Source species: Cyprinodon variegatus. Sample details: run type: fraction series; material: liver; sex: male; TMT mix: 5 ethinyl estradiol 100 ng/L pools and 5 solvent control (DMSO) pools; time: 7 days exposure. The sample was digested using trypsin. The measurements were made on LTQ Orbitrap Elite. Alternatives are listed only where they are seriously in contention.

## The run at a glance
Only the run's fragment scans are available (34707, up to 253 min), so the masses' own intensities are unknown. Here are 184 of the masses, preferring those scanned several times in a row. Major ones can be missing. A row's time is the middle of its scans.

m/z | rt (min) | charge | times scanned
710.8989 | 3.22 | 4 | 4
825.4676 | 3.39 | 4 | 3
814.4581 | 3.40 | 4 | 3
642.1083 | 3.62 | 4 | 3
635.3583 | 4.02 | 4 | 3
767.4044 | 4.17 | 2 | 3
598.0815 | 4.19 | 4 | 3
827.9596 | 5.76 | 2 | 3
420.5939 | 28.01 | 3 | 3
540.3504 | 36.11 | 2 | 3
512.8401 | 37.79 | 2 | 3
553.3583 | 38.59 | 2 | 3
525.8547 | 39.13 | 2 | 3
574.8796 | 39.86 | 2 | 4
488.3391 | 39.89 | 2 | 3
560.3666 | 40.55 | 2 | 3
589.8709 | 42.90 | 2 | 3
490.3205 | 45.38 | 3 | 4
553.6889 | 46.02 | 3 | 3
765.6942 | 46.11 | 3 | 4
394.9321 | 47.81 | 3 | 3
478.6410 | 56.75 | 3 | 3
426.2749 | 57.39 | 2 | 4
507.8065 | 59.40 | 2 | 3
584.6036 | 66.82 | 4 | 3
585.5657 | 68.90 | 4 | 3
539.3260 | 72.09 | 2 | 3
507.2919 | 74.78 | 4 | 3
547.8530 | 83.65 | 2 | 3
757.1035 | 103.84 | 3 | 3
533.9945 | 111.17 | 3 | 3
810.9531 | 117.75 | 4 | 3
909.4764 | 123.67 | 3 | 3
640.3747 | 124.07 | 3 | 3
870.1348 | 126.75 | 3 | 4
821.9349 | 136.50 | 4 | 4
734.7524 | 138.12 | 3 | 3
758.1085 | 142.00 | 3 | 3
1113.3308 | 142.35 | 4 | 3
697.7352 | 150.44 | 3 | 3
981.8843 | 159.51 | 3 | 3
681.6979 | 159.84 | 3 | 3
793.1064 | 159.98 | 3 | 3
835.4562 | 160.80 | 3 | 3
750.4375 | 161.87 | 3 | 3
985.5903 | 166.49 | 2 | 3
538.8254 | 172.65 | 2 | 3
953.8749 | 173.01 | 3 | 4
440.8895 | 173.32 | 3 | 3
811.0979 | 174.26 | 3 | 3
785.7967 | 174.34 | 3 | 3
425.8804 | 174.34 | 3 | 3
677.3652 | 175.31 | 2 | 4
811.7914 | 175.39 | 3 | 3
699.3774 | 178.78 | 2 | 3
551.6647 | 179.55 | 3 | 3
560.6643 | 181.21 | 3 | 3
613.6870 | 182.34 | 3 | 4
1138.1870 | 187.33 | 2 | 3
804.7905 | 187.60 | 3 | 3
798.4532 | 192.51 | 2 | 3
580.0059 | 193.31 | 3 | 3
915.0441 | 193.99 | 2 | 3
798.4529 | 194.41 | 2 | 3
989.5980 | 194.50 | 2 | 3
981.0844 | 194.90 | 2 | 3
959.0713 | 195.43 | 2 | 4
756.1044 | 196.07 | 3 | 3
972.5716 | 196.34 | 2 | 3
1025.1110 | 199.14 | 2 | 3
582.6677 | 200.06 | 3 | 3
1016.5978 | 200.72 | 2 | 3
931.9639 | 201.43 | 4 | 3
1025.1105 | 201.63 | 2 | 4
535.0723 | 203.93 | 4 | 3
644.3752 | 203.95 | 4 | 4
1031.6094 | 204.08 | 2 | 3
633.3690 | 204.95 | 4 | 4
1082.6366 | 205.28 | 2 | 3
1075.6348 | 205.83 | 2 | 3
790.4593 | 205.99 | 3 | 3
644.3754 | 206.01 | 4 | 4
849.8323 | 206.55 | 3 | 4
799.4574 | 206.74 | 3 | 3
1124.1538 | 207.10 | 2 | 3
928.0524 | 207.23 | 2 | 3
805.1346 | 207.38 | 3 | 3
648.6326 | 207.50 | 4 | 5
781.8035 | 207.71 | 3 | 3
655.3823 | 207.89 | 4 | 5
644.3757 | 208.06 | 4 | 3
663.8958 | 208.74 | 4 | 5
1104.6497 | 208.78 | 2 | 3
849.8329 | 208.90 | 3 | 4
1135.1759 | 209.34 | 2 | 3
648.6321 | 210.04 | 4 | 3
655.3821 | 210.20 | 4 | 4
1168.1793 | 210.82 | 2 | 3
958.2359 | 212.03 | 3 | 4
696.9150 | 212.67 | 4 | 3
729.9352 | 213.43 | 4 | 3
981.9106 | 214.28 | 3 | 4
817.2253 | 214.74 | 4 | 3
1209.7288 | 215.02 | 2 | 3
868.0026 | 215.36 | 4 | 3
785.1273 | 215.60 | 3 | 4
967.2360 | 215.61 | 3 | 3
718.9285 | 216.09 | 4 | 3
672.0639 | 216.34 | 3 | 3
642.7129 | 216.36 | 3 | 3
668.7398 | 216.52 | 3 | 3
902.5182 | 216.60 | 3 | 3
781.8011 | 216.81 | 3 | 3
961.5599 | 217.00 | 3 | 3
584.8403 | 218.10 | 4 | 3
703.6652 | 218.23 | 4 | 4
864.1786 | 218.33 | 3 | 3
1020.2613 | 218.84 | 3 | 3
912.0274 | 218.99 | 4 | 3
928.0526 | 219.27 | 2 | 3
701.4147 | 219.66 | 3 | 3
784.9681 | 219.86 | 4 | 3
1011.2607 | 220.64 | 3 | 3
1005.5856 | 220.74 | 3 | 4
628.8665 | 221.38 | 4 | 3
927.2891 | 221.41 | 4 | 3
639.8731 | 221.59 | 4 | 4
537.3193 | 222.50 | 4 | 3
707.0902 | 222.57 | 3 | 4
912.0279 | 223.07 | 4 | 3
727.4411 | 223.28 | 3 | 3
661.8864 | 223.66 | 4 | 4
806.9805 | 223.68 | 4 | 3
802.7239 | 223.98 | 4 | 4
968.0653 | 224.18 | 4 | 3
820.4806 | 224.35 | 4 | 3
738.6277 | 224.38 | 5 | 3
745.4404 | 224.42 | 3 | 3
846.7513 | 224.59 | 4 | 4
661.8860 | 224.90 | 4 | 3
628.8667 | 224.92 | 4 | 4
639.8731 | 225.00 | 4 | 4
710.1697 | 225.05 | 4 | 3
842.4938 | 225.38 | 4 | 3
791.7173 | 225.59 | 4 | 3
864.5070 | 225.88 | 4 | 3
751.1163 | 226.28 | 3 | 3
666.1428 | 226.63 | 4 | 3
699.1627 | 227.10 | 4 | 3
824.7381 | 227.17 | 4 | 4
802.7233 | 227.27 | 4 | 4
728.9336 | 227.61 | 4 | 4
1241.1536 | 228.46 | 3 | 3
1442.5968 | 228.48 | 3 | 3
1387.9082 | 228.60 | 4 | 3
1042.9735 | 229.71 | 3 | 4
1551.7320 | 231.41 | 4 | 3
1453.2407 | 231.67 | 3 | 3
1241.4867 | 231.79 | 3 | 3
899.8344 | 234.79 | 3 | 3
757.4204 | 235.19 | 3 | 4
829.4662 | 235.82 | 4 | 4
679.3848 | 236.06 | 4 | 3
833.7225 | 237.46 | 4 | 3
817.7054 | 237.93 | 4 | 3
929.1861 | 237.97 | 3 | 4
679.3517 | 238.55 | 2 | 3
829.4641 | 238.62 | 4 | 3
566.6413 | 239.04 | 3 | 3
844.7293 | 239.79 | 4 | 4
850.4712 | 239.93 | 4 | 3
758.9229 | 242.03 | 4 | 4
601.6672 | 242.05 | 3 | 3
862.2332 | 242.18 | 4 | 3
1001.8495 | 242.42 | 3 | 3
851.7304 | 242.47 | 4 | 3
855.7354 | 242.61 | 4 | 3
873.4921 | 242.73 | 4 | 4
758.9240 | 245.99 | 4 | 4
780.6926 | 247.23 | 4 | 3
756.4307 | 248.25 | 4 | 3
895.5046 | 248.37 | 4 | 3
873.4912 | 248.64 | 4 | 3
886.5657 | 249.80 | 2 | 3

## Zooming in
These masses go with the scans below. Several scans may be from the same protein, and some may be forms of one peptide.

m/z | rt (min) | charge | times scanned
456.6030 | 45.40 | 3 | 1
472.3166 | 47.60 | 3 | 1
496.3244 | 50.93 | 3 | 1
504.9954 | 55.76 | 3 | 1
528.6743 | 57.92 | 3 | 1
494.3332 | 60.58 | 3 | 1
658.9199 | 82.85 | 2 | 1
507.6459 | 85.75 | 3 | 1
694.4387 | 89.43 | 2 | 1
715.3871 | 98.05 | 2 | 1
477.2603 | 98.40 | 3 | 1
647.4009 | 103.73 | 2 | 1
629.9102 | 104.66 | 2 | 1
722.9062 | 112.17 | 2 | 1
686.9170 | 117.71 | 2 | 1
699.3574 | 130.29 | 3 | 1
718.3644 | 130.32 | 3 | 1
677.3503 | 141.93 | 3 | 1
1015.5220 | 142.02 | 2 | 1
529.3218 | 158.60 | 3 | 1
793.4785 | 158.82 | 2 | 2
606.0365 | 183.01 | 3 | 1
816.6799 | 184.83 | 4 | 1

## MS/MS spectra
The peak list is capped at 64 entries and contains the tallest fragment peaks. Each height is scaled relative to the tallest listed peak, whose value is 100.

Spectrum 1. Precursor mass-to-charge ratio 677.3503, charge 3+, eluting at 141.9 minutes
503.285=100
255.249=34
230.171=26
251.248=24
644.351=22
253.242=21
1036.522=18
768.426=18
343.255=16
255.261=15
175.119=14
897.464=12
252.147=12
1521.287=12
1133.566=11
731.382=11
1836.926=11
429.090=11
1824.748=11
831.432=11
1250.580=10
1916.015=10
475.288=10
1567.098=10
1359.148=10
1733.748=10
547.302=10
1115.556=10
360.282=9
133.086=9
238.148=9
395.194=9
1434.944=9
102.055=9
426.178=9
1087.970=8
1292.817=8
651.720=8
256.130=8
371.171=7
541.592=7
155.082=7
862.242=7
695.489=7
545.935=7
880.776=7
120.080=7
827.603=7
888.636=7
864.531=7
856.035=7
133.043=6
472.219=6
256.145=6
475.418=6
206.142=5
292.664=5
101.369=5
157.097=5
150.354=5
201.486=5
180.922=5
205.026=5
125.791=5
Candidate: [+229.1629]-LC[+57.0215]PPAEPGTFSPWSVR
Match probability: 0.99
Lower-ranked matches: none
Protein: Xanthine dehydrogenase/oxidase (A0A3Q2CXN6)
Identified fragments:
| m/z | ion |
|---|---|
| 503.285 | b2 |
| 230.171 | tag ion |
| 644.351 | y5 |
| 1036.522 | y9 |
| 768.426 | b5 |
| 343.255 | b1 |
| 175.119 | y1 |
| 897.464 | b6 |
| 1133.566 | y10 |
| 731.382 | y6 |
| 475.288 | a2 |
| 547.302 | y4 |
| 1115.556 | y10-H2O |
| 395.194 | internal PPAE |
| 102.055 | imm. E |
| 426.178 | internal C[+57.0215]PPA |
| 256.130 | internal PGT |
| 371.171 | internal SPW |
| 120.080 | imm. F |
| 133.043 | imm. C(cam) |

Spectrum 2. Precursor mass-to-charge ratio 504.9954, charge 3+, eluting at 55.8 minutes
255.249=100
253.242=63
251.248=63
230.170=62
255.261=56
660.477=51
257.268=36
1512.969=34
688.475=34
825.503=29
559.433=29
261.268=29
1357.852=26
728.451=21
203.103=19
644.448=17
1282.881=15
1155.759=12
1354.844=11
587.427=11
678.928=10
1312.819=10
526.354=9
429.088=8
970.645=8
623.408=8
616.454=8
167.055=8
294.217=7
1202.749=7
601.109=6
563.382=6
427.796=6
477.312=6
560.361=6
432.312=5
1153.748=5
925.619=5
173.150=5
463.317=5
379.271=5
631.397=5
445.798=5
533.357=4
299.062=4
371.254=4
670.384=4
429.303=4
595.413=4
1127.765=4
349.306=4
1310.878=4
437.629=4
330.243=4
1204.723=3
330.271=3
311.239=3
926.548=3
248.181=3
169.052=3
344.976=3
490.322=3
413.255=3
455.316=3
Candidate: [+229.1629]-K[+229.1629]TPPAK[+229.1629]PS
Match probability: 0.99
Lower-ranked matches: none
Protein: Nucleolin (A0A3Q2CX89)
Identified fragments:
| m/z | ion |
|---|---|
| 230.170 | tag ion |
| 660.477 | a2 |
| 1512.969 | p |
| 688.475 | b2 |
| 825.503 | y6 |
| 559.433 | a1 |
| 728.451 | y5 |
| 203.103 | y2 |
| 1282.881 | a6 |
| 587.427 | b1 |
| 526.354 | internal PAK[+229.1629] |
| 623.408 | internal PPAK[+229.1629] |
| 294.217 | b1++ |
| 477.312 | b5++ |
| 560.361 | y3 |
| 631.397 | y4 |
| 1310.878 | b6 |
| 926.548 | y7 |
| 413.255 | y6++ |

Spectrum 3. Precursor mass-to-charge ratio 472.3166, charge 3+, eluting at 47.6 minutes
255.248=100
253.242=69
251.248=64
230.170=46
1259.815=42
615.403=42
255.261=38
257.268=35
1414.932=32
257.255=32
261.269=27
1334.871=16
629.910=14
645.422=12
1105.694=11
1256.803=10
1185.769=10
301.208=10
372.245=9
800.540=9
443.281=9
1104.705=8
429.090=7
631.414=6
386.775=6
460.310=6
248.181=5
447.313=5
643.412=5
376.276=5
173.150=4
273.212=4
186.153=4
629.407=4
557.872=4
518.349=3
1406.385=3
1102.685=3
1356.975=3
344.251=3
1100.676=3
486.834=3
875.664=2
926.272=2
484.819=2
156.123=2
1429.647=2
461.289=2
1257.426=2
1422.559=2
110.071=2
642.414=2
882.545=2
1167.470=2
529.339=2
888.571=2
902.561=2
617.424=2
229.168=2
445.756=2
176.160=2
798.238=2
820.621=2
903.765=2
Candidate: [+229.1629]-AAAK[+229.1629]PAAK[+229.1629]
Match probability: 0.90
Lower-ranked matches: none
Protein: Nucleolin (A0A3Q2CX89)
Identified fragments:
| m/z | ion |
|---|---|
| 230.170 | tag ion |
| 615.403 | y4 |
| 1414.932 | p |
| 301.208 | b1 |
| 372.245 | b2 |
| 800.540 | b4 |
| 443.281 | b3 |
| 447.313 | y2 |
| 376.276 | y1 |
| 273.212 | a1 |
| 557.872 | y7++ |
| 518.349 | y3 |
| 344.251 | a2 |
| 486.834 | y5++ |
| 484.819 | b6++ |

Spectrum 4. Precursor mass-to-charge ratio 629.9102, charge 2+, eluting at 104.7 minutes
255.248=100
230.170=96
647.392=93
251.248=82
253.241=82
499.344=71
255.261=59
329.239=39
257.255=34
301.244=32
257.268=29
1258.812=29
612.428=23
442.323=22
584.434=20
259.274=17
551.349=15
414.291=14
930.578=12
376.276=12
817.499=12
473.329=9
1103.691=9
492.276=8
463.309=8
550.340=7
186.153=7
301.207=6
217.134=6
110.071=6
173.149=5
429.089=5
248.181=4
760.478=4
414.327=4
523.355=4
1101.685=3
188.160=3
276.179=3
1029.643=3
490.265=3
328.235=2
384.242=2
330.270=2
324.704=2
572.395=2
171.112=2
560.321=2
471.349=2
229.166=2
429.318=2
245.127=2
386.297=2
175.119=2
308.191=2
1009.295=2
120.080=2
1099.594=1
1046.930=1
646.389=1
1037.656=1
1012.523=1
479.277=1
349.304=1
Candidate: [+229.1629]-VLGIPSSK[+229.1629]
Match probability: 0.99
Lower-ranked matches: none
Protein: Xanthine dehydrogenase/oxidase (A0A3Q2CXN6)
Identified fragments:
| m/z | ion |
|---|---|
| 230.170 | tag ion |
| 647.392 | y4 |
| 499.344 | b3 |
| 329.239 | b1 |
| 301.244 | a1 |
| 1258.812 | p |
| 612.428 | b4 |
| 442.323 | b2 |
| 584.434 | a4 |
| 930.578 | y7 |
| 376.276 | y1 |
| 817.499 | y6 |
| 463.309 | y2 |
| 550.340 | y3 |
| 760.478 | y5 |
| 414.327 | a2 |
| 471.349 | a3 |

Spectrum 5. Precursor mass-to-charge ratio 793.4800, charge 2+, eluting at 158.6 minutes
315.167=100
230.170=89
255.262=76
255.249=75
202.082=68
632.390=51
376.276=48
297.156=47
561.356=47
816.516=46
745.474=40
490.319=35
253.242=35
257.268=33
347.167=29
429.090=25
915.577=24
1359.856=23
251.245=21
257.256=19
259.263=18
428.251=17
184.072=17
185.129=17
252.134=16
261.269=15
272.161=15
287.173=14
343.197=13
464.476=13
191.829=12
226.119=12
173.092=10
Candidate: NSLLATAVALAANK[+229.1629]
Match probability: 0.99
Lower-ranked matches: none
Protein: Xanthine dehydrogenase/oxidase (A0A3Q2CXN6)
Identified fragments:
| m/z | ion |
|---|---|
| 315.167 | b3 |
| 230.170 | tag ion |
| 202.082 | b2 |
| 632.390 | y4 |
| 376.276 | y1 |
| 297.156 | b3-H2O |
| 561.356 | y3 |
| 816.516 | y6 |
| 745.474 | y5 |
| 490.319 | y2 |
| 915.577 | y7 |
| 428.251 | b4 |
| 184.072 | b2-H2O |
| 185.129 | internal LA |
| 272.161 | internal TAV |
| 287.173 | a3 |
| 343.197 | internal ATAV |
| 173.092 | internal AT |

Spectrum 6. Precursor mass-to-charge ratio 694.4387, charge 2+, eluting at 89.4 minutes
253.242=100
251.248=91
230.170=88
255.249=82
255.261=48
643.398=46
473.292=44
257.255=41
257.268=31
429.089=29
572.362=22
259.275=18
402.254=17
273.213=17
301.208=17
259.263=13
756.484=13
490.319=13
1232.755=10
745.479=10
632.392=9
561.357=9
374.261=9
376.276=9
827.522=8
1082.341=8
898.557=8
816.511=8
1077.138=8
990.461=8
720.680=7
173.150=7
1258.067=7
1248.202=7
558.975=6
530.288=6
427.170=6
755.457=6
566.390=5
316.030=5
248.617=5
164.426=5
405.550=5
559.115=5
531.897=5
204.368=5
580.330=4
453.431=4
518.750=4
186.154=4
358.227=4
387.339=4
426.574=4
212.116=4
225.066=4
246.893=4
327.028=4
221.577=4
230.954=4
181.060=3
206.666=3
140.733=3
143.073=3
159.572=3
Relative to scan 5, the neutral mass is about 198.08 Da lighter. The peaks in common include that scan's y1, y2, y3, y4, y5 and y6.
Candidate: [+229.1629]-ATAVALAANK[+229.1629]
Match probability: 0.99
Lower-ranked matches: none
Protein: Xanthine dehydrogenase/oxidase (A0A3Q2CXN6)
Identified fragments:
| m/z | ion |
|---|---|
| 230.170 | tag ion |
| 643.398 | b5 |
| 473.292 | b3 |
| 572.362 | b4 |
| 402.254 | b2 |
| 273.213 | a1 |
| 301.208 | b1 |
| 756.484 | b6 |
| 490.319 | y2 |
| 745.479 | y5 |
| 632.392 | y4 |
| 561.357 | y3 |
| 374.261 | a2 |
| 376.276 | y1 |
| 827.522 | b7 |
| 898.557 | b8 |
| 816.511 | y6 |

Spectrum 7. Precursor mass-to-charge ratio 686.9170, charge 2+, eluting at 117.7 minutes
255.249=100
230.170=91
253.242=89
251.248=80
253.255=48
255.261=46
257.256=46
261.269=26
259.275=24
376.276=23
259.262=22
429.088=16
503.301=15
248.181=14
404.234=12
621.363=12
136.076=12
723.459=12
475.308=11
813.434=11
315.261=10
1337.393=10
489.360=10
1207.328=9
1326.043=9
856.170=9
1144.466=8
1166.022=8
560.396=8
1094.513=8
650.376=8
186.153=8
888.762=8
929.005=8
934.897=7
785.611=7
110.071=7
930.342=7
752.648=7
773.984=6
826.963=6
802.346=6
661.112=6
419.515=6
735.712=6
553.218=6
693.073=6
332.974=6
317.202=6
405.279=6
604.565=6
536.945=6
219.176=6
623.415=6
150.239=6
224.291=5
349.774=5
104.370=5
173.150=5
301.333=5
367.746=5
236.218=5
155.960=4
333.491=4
Candidate: [+229.1629]-SSVFYAIK[+229.1629]
Match probability: 0.90
Lower-ranked matches: none
Protein: Xanthine dehydrogenase/oxidase (A0A3Q2CXN6)
Identified fragments:
| m/z | ion |
|---|---|
| 230.170 | tag ion |
| 376.276 | y1 |
| 503.301 | b3 |
| 404.234 | b2 |
| 136.076 | imm. Y |
| 723.459 | y4 |
| 475.308 | a3 |
| 813.434 | b5 |
| 489.360 | y2 |
| 560.396 | y3 |
| 650.376 | b4 |
| 317.202 | b1 |

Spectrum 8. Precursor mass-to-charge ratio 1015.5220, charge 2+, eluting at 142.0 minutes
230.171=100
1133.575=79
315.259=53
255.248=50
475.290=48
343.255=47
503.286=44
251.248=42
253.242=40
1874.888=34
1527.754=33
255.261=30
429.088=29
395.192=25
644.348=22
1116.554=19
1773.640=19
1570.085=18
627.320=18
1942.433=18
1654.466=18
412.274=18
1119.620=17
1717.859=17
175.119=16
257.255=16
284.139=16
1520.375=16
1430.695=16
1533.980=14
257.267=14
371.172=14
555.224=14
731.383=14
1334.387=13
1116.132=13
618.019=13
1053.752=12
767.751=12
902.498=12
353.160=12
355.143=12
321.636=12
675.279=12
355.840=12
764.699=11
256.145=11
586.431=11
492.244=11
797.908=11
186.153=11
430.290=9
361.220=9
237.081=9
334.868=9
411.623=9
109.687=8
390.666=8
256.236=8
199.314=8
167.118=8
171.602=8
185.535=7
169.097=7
The same neutral mass as scan 1, in a different charge state and at about the same time. The peaks in common include scan 1's b1, b2, y1, y5, y6 and y10.
Candidate: [+229.1629]-LC[+57.0215]PPAEPGTFSPWSVR
Match probability: 0.99
Lower-ranked matches: none
Protein: Xanthine dehydrogenase/oxidase (A0A3Q2CXN6)
Identified fragments:
| m/z | ion |
|---|---|
| 230.171 | tag ion |
| 1133.575 | y10 |
| 315.259 | a1 |
| 475.290 | a2 |
| 343.255 | b1 |
| 503.286 | b2 |
| 1527.754 | y14 |
| 395.192 | internal PPAE |
| 644.348 | y5 |
| 1116.554 | y10-NH3 |
| 627.320 | y5-NH3 |
| 175.119 | y1 |
| 1430.695 | y13 |
| 371.172 | internal SPW |
| 731.383 | y6 |
| 353.160 | internal SPW-H2O |
| 355.143 | internal C[+57.0215]PP |
| 492.244 | internal PPAEP |
| 361.220 | y3 |

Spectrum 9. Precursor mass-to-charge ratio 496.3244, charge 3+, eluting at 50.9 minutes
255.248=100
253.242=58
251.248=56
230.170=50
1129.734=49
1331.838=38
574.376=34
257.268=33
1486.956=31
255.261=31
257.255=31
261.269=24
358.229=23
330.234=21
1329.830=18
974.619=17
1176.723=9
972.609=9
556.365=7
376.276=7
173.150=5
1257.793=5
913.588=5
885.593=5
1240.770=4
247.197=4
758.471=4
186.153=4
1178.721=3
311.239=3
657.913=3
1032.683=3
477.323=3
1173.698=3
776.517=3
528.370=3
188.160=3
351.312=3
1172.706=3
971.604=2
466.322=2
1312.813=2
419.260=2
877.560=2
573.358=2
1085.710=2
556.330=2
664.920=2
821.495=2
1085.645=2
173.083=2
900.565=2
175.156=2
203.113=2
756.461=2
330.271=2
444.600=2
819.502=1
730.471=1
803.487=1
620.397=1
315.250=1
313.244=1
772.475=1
Candidate: [+229.1629]-QPTK[+229.1629]PTK[+229.1629]
Match probability: 0.98
Lower-ranked matches: none
Protein: Nucleolin (A0A3Q2CX89)
Identified fragments:
| m/z | ion |
|---|---|
| 230.170 | tag ion |
| 1129.734 | y6 |
| 574.376 | y3 |
| 1486.956 | p |
| 358.229 | b1 |
| 330.234 | a1 |
| 556.365 | y3-H2O |
| 376.276 | y1 |
| 913.588 | b4 |
| 885.593 | a4 |
| 1032.683 | y5 |
| 477.323 | y2 |
| 466.322 | y4++ |
| 556.330 | b3 |

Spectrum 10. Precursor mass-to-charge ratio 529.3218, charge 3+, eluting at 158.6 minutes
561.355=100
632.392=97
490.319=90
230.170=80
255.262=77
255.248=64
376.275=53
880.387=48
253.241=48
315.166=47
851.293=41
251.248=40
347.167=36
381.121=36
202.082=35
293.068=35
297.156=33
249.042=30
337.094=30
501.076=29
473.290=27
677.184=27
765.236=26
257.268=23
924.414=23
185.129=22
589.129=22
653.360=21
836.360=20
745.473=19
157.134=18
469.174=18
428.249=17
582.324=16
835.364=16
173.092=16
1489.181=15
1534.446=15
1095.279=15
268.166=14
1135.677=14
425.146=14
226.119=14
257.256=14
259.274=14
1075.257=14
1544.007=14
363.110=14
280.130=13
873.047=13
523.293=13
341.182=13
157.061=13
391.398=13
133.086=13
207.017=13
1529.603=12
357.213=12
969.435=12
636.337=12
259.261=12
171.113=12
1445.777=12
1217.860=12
The same neutral mass as scan 5, in a different charge state and at about the same time. Recurring here: that scan's b2, b3, b4, y1, y2, y3, y4 and y5.
Candidate: NSLLATAVALAANK[+229.1629]
Match probability: 0.99
Lower-ranked matches: none
Protein: Xanthine dehydrogenase/oxidase (A0A3Q2CXN6)
Identified fragments:
| m/z | ion |
|---|---|
| 561.355 | y3 |
| 632.392 | y4 |
| 490.319 | y2 |
| 230.170 | tag ion |
| 376.275 | y1 |
| 315.166 | b3 |
| 202.082 | b2 |
| 297.156 | b3-H2O |
| 473.290 | y2-NH3 |
| 653.360 | b7-H2O |
| 745.473 | y5 |
| 428.249 | b4 |
| 582.324 | b6-H2O |
| 357.213 | internal LATA |

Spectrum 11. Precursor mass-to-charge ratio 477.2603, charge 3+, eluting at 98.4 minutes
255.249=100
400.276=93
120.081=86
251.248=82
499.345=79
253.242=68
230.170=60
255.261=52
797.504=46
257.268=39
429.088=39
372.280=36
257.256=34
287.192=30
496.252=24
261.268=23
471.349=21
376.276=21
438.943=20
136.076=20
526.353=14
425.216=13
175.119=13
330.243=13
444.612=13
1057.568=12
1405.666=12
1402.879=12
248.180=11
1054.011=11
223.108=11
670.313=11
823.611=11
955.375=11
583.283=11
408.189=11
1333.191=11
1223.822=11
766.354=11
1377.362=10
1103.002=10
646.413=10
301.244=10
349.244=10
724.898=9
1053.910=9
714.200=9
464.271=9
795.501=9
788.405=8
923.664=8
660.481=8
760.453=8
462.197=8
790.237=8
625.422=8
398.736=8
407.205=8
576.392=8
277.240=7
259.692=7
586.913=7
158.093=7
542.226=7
Candidate: [+229.1629]-GLVFNSSASYR
Match probability: 0.99
Lower-ranked matches: none
Protein: BAAT/Acyl-CoA thioester hydrolase C-terminal domain-containing protein (A0A3Q2E0I6)
Identified fragments:
| m/z | ion |
|---|---|
| 400.276 | b2 |
| 120.081 | imm. F |
| 499.345 | b3 |
| 230.170 | tag ion |
| 372.280 | a2 |
| 287.192 | b1 |
| 496.252 | y4 |
| 471.349 | a3 |
| 136.076 | imm. Y |
| 425.216 | y3 |
| 175.119 | y1 |
| 670.313 | y6 |
| 583.283 | y5 |
| 408.189 | y3-NH3 |
| 766.354 | y7-H2O |
| 646.413 | b4 |
| 760.453 | b5 |
| 407.205 | y3-H2O |
| 158.093 | y1-NH3 |

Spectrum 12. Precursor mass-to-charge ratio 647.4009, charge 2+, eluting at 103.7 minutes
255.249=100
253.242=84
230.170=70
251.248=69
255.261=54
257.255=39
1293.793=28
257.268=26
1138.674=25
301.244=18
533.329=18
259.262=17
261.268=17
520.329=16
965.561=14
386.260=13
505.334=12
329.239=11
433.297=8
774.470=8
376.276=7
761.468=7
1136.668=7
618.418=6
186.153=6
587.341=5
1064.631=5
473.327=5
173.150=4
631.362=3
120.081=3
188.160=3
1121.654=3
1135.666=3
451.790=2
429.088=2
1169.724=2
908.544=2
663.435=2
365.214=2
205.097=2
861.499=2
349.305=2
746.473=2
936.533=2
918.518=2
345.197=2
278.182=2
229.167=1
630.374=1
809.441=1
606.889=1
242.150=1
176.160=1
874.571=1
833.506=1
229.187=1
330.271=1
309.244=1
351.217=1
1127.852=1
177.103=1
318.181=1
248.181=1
Candidate: [+229.1629]-VGFLQSGK[+229.1629]
Match probability: 0.99
Lower-ranked matches: none
Protein: Xanthine dehydrogenase/oxidase (A0A3Q2CXN6)
Identified fragments:
| m/z | ion |
|---|---|
| 230.170 | tag ion |
| 1293.793 | p |
| 301.244 | a1 |
| 533.329 | b3 |
| 520.329 | y3 |
| 965.561 | y7 |
| 386.260 | b2 |
| 505.334 | a3 |
| 329.239 | b1 |
| 433.297 | y2 |
| 774.470 | b5 |
| 376.276 | y1 |
| 761.468 | y5 |
| 631.362 | y4-NH3 |
| 120.081 | imm. F |
| 908.544 | y6 |
| 861.499 | b6 |
| 746.473 | a5 |
| 918.518 | b7 |
| 630.374 | y4-H2O |
| 833.506 | a6 |

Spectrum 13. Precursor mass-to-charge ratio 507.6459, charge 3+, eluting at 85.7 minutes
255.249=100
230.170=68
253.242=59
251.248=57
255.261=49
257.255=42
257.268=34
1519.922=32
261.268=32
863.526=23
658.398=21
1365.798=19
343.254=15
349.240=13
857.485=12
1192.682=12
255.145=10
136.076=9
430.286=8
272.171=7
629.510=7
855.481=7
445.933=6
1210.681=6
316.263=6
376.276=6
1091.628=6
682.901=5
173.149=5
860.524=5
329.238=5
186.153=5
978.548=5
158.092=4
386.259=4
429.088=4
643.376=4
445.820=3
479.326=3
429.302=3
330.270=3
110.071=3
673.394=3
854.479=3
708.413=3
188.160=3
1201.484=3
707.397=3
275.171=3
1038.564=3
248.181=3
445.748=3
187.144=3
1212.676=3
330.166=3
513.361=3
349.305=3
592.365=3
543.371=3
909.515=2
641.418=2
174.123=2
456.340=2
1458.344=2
Candidate: [+229.1629]-VTLDYAK[+229.1629]PR
Match probability: 0.90
Lower-ranked matches: none
Protein: Nucleolin (A0A3Q2CX89)
Identified fragments:
| m/z | ion |
|---|---|
| 230.170 | tag ion |
| 863.526 | y5 |
| 658.398 | b4 |
| 1192.682 | y8 |
| 255.145 | y2-NH3 |
| 136.076 | imm. Y |
| 430.286 | b2 |
| 272.171 | y2 |
| 1091.628 | y7 |
| 329.238 | b1 |
| 978.548 | y6 |
| 158.092 | y1-NH3 |
| 543.371 | b3 |

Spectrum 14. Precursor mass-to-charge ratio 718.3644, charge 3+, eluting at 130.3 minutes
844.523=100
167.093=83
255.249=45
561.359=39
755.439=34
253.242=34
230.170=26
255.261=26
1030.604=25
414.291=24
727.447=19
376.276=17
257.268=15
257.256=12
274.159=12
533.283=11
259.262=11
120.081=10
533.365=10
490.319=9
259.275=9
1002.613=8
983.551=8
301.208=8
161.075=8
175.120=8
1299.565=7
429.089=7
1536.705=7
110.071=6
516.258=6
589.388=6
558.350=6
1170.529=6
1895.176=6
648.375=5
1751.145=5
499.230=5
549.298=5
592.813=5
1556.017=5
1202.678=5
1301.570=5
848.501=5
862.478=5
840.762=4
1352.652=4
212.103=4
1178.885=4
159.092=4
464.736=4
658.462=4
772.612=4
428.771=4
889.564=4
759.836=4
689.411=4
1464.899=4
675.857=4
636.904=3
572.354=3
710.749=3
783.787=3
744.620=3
Candidate: [+229.1629]-ALFH[+57.0215]VENSYC[+57.0215]IPNFR
Match probability: 0.90
Lower-ranked matches: none
Protein: Xanthine dehydrogenase/oxidase (A0A3Q2CXN6)
Identified fragments:
| m/z | ion |
|---|---|
| 561.359 | b3 |
| 755.439 | b4 |
| 230.170 | tag ion |
| 414.291 | b2 |
| 727.447 | a4 |
| 533.283 | y4 |
| 120.081 | imm. F |
| 533.365 | a3 |
| 983.551 | b6 |
| 301.208 | b1 |
| 175.120 | y1 |
| 1299.565 | y10 |
| 110.071 | imm. H |
| 516.258 | y4-NH3 |
| 1170.529 | y9 |
| 549.298 | b7++ |
| 592.813 | b8++ |

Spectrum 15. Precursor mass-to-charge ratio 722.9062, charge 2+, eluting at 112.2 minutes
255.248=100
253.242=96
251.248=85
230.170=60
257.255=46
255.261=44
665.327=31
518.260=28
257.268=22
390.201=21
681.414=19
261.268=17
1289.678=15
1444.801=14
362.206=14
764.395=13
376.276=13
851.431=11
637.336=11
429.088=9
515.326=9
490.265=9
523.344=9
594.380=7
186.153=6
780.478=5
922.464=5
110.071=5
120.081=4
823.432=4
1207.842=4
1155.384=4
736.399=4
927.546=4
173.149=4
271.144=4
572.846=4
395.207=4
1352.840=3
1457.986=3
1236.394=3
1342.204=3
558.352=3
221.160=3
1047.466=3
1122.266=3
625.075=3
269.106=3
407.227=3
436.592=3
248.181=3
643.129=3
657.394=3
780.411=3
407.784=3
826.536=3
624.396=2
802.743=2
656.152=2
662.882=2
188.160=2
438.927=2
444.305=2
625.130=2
Candidate: [+229.1629]-C[+57.0215]QFVSAFK[+229.1629]
Match probability: 0.99
Lower-ranked matches: none
Protein: Xanthine dehydrogenase/oxidase (A0A3Q2CXN6)
Identified fragments:
| m/z | ion |
|---|---|
| 230.170 | tag ion |
| 665.327 | b3 |
| 518.260 | b2 |
| 390.201 | b1 |
| 681.414 | y4 |
| 1444.801 | p |
| 362.206 | a1 |
| 764.395 | b4 |
| 376.276 | y1 |
| 851.431 | b5 |
| 637.336 | a3 |
| 490.265 | a2 |
| 523.344 | y2 |
| 594.380 | y3 |
| 780.478 | y5 |
| 922.464 | b6 |
| 120.081 | imm. F |
| 823.432 | a5 |
| 736.399 | a4 |
| 927.546 | y6 |

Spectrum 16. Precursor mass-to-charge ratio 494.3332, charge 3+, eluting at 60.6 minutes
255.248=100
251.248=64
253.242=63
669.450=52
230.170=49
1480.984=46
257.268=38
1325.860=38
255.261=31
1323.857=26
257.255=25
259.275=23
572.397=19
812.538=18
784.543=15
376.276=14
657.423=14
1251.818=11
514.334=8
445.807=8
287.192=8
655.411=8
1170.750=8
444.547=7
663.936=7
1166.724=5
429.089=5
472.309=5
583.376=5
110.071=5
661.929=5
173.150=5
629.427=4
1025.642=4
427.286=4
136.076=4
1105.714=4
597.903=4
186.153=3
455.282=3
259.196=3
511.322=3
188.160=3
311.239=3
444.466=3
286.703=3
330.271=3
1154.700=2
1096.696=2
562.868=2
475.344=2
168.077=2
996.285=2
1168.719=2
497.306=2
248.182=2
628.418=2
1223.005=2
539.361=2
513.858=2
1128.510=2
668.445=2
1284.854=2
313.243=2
Candidate: [+229.1629]-GPAK[+229.1629]PPVK[+229.1629]
Match probability: 0.99
Lower-ranked matches: none
Protein: Nucleolin (A0A3Q2CX89)
Identified fragments:
| m/z | ion |
|---|---|
| 669.450 | y4 |
| 230.170 | tag ion |
| 1480.984 | p |
| 572.397 | y3 |
| 812.538 | b4 |
| 784.543 | a4 |
| 376.276 | y1 |
| 287.192 | b1 |
| 427.286 | a3 |
| 1105.714 | b7 |
| 597.903 | y7++ |
| 455.282 | b3 |
| 259.196 | a1 |
| 286.703 | y3++ |
| 475.344 | y2 |
| 513.858 | y5++ |

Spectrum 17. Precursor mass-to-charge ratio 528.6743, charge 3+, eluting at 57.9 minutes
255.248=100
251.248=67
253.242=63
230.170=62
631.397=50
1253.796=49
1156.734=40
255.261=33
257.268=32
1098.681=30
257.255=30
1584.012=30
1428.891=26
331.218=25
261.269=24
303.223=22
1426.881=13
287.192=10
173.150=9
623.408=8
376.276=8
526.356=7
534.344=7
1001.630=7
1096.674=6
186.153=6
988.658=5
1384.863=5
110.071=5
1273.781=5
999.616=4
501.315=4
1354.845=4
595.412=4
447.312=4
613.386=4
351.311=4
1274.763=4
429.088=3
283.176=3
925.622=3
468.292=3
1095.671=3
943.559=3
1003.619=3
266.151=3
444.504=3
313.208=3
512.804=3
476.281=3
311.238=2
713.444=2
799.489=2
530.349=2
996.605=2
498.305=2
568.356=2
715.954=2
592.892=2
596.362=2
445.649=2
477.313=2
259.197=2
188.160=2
Candidate: [+229.1629]-TPPAK[+229.1629]PSAK[+229.1629]
Match probability: 0.99
Lower-ranked matches: none
Protein: Nucleolin (A0A3Q2CX89)
Identified fragments:
| m/z | ion |
|---|---|
| 230.170 | tag ion |
| 631.397 | y4 |
| 1253.796 | y8 |
| 1156.734 | y7 |
| 1584.012 | p |
| 331.218 | b1 |
| 303.223 | a1 |
| 623.408 | internal PPAK[+229.1629] |
| 376.276 | y1 |
| 526.356 | internal PAK[+229.1629] |
| 534.344 | y3 |
| 988.658 | y5 |
| 447.312 | y2 |
| 613.386 | y4-H2O |
| 266.151 | internal PPA |
| 530.349 | y6++ |
| 596.362 | b4 |
| 477.313 | b5++ |

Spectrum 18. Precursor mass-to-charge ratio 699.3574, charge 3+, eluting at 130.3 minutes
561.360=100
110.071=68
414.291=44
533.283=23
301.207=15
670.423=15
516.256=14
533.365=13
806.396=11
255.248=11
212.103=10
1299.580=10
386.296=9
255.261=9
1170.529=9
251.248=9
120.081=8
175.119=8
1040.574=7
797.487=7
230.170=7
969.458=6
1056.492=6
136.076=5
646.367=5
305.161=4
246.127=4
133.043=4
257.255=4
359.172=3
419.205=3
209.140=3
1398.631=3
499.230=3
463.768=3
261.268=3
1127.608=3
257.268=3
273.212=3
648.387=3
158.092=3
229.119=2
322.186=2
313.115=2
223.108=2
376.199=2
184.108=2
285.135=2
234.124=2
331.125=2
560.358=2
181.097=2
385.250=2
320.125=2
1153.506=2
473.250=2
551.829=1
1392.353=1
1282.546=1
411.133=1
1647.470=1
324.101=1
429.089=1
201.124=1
Against scan 14, this peptide measures about 57.02 Da lighter. Recurring here: scan 14's b1, b2, b3, y1, y4, y9 and y10.
Candidate: [+229.1629]-ALFHVENSYC[+57.0215]IPNFR
Match probability: 0.99
Lower-ranked matches: none
Protein: Xanthine dehydrogenase/oxidase (A0A3Q2CXN6)
Identified fragments:
| m/z | ion |
|---|---|
| 561.360 | b3 |
| 110.071 | imm. H |
| 414.291 | b2 |
| 533.283 | y4 |
| 301.207 | b1 |
| 516.256 | y4-NH3 |
| 533.365 | a3 |
| 806.396 | y6 |
| 212.103 | internal PN |
| 1299.580 | y10 |
| 386.296 | a2 |
| 1170.529 | y9 |
| 120.081 | imm. F |
| 175.119 | y1 |
| 1040.574 | b7 |
| 797.487 | b5 |
| 230.170 | tag ion |
| 969.458 | y7 |
| 1056.492 | y8 |
| 136.076 | imm. Y |
| 646.367 | y5 |
| 305.161 | y2-NH3 |
| 133.043 | imm. C(cam) |
| 359.172 | internal PNF |
| 419.205 | y3-NH3 |
| 463.768 | b6++ |
| 1127.608 | b8 |
| 273.212 | a1 |
| 158.092 | y1-NH3 |
| 229.119 | internal VE |
| 322.186 | y2 |
| 313.115 | internal ENS-H2O |
| 184.108 | internal PN-CO |
| 285.135 | internal FH |
| 331.125 | internal ENS |
| 1153.506 | y9-NH3 |
| 1282.546 | y10-NH3 |
| 411.133 | internal SYC[+57.0215] |
| 324.101 | internal YC[+57.0215] |
| 201.124 | internal VE-CO |

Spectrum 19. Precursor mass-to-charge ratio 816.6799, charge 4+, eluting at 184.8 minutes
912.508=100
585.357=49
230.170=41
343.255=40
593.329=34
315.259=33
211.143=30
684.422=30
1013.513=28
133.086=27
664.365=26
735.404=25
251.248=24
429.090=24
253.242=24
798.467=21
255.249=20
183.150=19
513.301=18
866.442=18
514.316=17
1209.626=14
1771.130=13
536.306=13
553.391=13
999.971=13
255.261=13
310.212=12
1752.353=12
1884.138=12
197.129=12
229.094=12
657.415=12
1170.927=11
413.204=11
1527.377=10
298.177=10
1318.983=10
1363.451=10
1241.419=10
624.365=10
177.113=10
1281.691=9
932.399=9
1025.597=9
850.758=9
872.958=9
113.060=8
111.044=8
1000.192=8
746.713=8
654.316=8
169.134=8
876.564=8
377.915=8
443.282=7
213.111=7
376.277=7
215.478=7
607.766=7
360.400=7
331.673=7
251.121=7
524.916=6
Candidate: [+229.1629]-NVAAVGGNIMTASPISDLNPVFMAAGC[+57.0215]K[+229.1629]
Match probability: 0.99
Lower-ranked matches: none
Protein: Xanthine dehydrogenase/oxidase (A0A3Q2CXN6)
Identified fragments:
| m/z | ion |
|---|---|
| 912.508 | b8 |
| 585.357 | b4 |
| 230.170 | tag ion |
| 593.329 | y3 |
| 684.422 | b5 |
| 1013.513 | y7 |
| 664.365 | y4 |
| 735.404 | y5 |
| 798.467 | b7 |
| 866.442 | y6 |
| 514.316 | b3 |
| 1209.626 | y9 |
| 536.306 | y2 |
| 229.094 | internal GGN |
| 413.204 | internal PISD |
| 298.177 | internal SPI |
| 1025.597 | b9 |
| 443.282 | b2 |
| 376.277 | y1 |

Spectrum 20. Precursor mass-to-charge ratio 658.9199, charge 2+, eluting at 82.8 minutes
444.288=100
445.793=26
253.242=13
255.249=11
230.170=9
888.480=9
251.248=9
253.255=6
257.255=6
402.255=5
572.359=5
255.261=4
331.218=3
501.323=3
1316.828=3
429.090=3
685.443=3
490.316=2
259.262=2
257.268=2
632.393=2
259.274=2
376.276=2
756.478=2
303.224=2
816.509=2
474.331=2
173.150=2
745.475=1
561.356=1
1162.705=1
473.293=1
Compared with scan 6, this peptide measures about 71.04 Da lighter. The peaks in common include that scan's y1, y2, y3, y4, y5 and y6. Shifted by that mass: scan 6's b2 to 331.218 (b1 here), b3 to 402.255 (b2 here), b4 to 501.323 (b3 here), b5 to 572.359 (b4 here), b6 to 685.443 (b5 here).
Candidate: [+229.1629]-TAVALAANK[+229.1629]
Match probability: 0.90
Lower-ranked matches: none
Protein: Xanthine dehydrogenase/oxidase (A0A3Q2CXN6)
Identified fragments:
| m/z | ion |
|---|---|
| 230.170 | tag ion |
| 402.255 | b2 |
| 572.359 | b4 |
| 331.218 | b1 |
| 501.323 | b3 |
| 1316.828 | p |
| 685.443 | b5 |
| 490.316 | y2 |
| 632.393 | y4 |
| 376.276 | y1 |
| 756.478 | b6 |
| 303.224 | a1 |
| 816.509 | y6 |
| 745.475 | y5 |
| 561.356 | y3 |
| 473.293 | y2-NH3 |

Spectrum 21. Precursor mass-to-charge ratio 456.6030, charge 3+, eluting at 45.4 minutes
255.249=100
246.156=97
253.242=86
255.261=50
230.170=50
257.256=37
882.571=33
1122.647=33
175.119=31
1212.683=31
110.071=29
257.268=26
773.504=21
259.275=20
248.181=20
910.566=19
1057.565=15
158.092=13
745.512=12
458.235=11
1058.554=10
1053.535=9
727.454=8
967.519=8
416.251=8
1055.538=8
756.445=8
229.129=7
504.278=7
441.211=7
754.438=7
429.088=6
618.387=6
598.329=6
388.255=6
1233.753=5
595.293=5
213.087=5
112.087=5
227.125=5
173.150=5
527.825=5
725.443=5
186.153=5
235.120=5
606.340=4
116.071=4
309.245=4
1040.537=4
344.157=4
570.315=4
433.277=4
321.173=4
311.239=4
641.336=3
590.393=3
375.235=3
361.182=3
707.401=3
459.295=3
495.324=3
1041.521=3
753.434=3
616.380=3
Candidate: [+229.1629]-WK[+229.1629]HPDAR
Match probability: 0.99
Lower-ranked matches: none
Protein: Xanthine dehydrogenase/oxidase (A0A3Q2CXN6)
Identified fragments:
| m/z | ion |
|---|---|
| 246.156 | y2 |
| 230.170 | tag ion |
| 882.571 | a3 |
| 1122.647 | b5 |
| 175.119 | y1 |
| 110.071 | imm. H |
| 773.504 | b2 |
| 910.566 | b3 |
| 158.092 | y1-NH3 |
| 745.512 | a2 |
| 458.235 | y4 |
| 416.251 | b1 |
| 229.129 | y2-NH3 |
| 441.211 | y4-NH3 |
| 388.255 | a1 |
| 595.293 | y5 |
| 112.087 | imm. R-NH3 |
| 344.157 | y3-NH3 |
| 361.182 | y3 |
| 707.401 | internal K[+229.1629]HPD |

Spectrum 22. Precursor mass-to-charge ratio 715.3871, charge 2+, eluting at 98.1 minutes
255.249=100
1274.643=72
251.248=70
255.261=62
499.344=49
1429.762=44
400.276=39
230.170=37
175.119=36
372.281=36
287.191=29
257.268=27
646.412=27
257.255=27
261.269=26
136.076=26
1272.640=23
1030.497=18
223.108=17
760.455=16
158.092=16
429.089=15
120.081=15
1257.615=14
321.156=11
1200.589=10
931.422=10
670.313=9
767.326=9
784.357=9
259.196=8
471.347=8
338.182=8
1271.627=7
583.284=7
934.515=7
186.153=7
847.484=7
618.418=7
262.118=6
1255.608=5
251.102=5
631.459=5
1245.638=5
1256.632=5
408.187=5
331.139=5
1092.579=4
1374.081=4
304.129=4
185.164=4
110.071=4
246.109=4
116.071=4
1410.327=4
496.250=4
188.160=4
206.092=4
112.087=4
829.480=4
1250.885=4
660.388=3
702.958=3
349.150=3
Same neutral mass as scan 11, at another charge and at about the same time. Recurring here: scan 11's b2, b3, b4, b5, y1, y4, y5 and y6.
Candidate: [+229.1629]-GLVFNSSASYR
Match probability: 0.99
Lower-ranked matches: none
Protein: BAAT/Acyl-CoA thioester hydrolase C-terminal domain-containing protein (A0A3Q2E0I6)
Identified fragments:
| m/z | ion |
|---|---|
| 499.344 | b3 |
| 1429.762 | p |
| 400.276 | b2 |
| 230.170 | tag ion |
| 175.119 | y1 |
| 372.281 | a2 |
| 287.191 | b1 |
| 646.412 | b4 |
| 136.076 | imm. Y |
| 1030.497 | y9 |
| 760.455 | b5 |
| 158.092 | y1-NH3 |
| 120.081 | imm. F |
| 321.156 | y2-NH3 |
| 931.422 | y8 |
| 670.313 | y6 |
| 767.326 | y7-NH3 |
| 784.357 | y7 |
| 259.196 | a1 |
| 471.347 | a3 |
| 338.182 | y2 |
| 583.284 | y5 |
| 934.515 | b7 |
| 847.484 | b6 |
| 618.418 | a4 |
| 408.187 | y3-NH3 |
| 331.139 | internal FNS-H2O |
| 1092.579 | b9 |
| 246.109 | internal SSA |
| 496.250 | y4 |
| 112.087 | imm. R-NH3 |
| 829.480 | b6-H2O |
| 349.150 | internal FNS |

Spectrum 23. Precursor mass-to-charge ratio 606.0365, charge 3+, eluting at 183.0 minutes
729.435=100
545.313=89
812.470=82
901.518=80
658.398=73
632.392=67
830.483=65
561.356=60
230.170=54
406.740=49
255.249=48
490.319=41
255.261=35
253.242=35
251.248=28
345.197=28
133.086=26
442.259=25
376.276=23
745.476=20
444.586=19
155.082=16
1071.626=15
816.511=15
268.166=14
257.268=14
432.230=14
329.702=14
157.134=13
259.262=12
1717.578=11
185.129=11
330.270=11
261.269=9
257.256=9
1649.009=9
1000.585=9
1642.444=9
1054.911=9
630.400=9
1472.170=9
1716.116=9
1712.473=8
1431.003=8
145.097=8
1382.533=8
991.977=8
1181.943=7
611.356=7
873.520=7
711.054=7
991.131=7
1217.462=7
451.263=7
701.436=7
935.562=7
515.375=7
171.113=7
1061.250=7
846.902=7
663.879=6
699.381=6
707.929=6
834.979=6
Compared with scan 5, this peptide measures about 230.14 Da heavier. Recurring here: that scan's y1, y2, y3, y4, y5 and y6. Moved by the same mass: scan 5's b2 to 432.230, b3 to 545.313, b4 to 658.398.
Candidate: [+229.1629]-N[+0.9840]SLLATAVALAANK[+229.1629]
Match probability: 0.99
Lower-ranked matches: none
Protein: Xanthine dehydrogenase/oxidase (A0A3Q2CXN6)
Identified fragments:
| m/z | ion |
|---|---|
| 729.435 | b5 |
| 545.313 | b3 |
| 812.470 | b6-H2O |
| 901.518 | b7 |
| 658.398 | b4 |
| 632.392 | y4 |
| 830.483 | b6 |
| 561.356 | y3 |
| 230.170 | tag ion |
| 490.319 | y2 |
| 345.197 | b1 |
| 376.276 | y1 |
| 745.476 | y5 |
| 1071.626 | b9 |
| 816.511 | y6 |
| 432.230 | b2 |
| 157.134 | internal LA-CO |
| 185.129 | internal LA |
| 1000.585 | b8 |
| 630.400 | a4 |
| 873.520 | a7 |
| 701.436 | a5 |
| 171.113 | internal AV |

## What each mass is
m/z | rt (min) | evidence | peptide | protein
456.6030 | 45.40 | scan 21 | [+229.1629]-WK[+229.1629]HPDAR | Xanthine dehydrogenase/oxidase (A0A3Q2CXN6)
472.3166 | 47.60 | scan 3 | [+229.1629]-AAAK[+229.1629]PAAK[+229.1629] | Nucleolin (A0A3Q2CX89)
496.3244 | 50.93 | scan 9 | [+229.1629]-QPTK[+229.1629]PTK[+229.1629] | Nucleolin (A0A3Q2CX89)
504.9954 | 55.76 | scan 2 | [+229.1629]-K[+229.1629]TPPAK[+229.1629]PS | Nucleolin (A0A3Q2CX89)
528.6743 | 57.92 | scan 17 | [+229.1629]-TPPAK[+229.1629]PSAK[+229.1629] | Nucleolin (A0A3Q2CX89)
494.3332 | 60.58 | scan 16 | [+229.1629]-GPAK[+229.1629]PPVK[+229.1629] | Nucleolin (A0A3Q2CX89)
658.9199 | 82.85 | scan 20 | [+229.1629]-TAVALAANK[+229.1629] | Xanthine dehydrogenase/oxidase (A0A3Q2CXN6)
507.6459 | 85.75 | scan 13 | [+229.1629]-VTLDYAK[+229.1629]PR | Nucleolin (A0A3Q2CX89)
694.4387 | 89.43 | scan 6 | [+229.1629]-ATAVALAANK[+229.1629] | Xanthine dehydrogenase/oxidase (A0A3Q2CXN6)
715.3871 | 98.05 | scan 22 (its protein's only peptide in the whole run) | [+229.1629]-GLVFNSSASYR | BAAT/Acyl-CoA thioester hydrolase C-terminal domain-containing protein (A0A3Q2E0I6) (rests on one peptide)
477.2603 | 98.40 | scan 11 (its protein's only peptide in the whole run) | [+229.1629]-GLVFNSSASYR | BAAT/Acyl-CoA thioester hydrolase C-terminal domain-containing protein (A0A3Q2E0I6) (rests on one peptide)
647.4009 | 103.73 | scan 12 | [+229.1629]-VGFLQSGK[+229.1629] | Xanthine dehydrogenase/oxidase (A0A3Q2CXN6)
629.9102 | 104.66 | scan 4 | [+229.1629]-VLGIPSSK[+229.1629] | Xanthine dehydrogenase/oxidase (A0A3Q2CXN6)
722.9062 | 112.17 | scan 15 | [+229.1629]-C[+57.0215]QFVSAFK[+229.1629] | Xanthine dehydrogenase/oxidase (A0A3Q2CXN6)
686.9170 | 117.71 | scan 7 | [+229.1629]-SSVFYAIK[+229.1629] | Xanthine dehydrogenase/oxidase (A0A3Q2CXN6)
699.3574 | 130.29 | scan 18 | [+229.1629]-ALFHVENSYC[+57.0215]IPNFR | Xanthine dehydrogenase/oxidase (A0A3Q2CXN6)
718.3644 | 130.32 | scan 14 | [+229.1629]-ALFH[+57.0215]VENSYC[+57.0215]IPNFR | Xanthine dehydrogenase/oxidase (A0A3Q2CXN6)
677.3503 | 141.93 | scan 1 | [+229.1629]-LC[+57.0215]PPAEPGTFSPWSVR | Xanthine dehydrogenase/oxidase (A0A3Q2CXN6)
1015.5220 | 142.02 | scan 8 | [+229.1629]-LC[+57.0215]PPAEPGTFSPWSVR | Xanthine dehydrogenase/oxidase (A0A3Q2CXN6)
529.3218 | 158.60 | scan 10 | NSLLATAVALAANK[+229.1629] | Xanthine dehydrogenase/oxidase (A0A3Q2CXN6)
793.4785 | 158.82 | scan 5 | NSLLATAVALAANK[+229.1629] | Xanthine dehydrogenase/oxidase (A0A3Q2CXN6)
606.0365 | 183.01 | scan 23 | [+229.1629]-N[+0.9840]SLLATAVALAANK[+229.1629] | Xanthine dehydrogenase/oxidase (A0A3Q2CXN6)
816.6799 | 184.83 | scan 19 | [+229.1629]-NVAAVGGNIMTASPISDLNPVFMAAGC[+57.0215]K[+229.1629] | Xanthine dehydrogenase/oxidase (A0A3Q2CXN6)

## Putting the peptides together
- Scans 1, 4, 5, 6, 7, 8, 10, 12, 14, 15, 18, 19, 20, 21 and 23: 11 peptides of Xanthine dehydrogenase/oxidase (A0A3Q2CXN6). These scans cover residues 268-274, 362-389, 433-440, 822-835, 865-872, 898-912, 1070-1077, 1285-1292 and 1330-1345 of its 1346 residues.
- Scans 2, 3, 9, 13, 16 and 17: 6 peptides of Nucleolin (A0A3Q2CX89). These scans cover residues 91-105, 133-140, 167-176 and 607-615 of its 685 residues.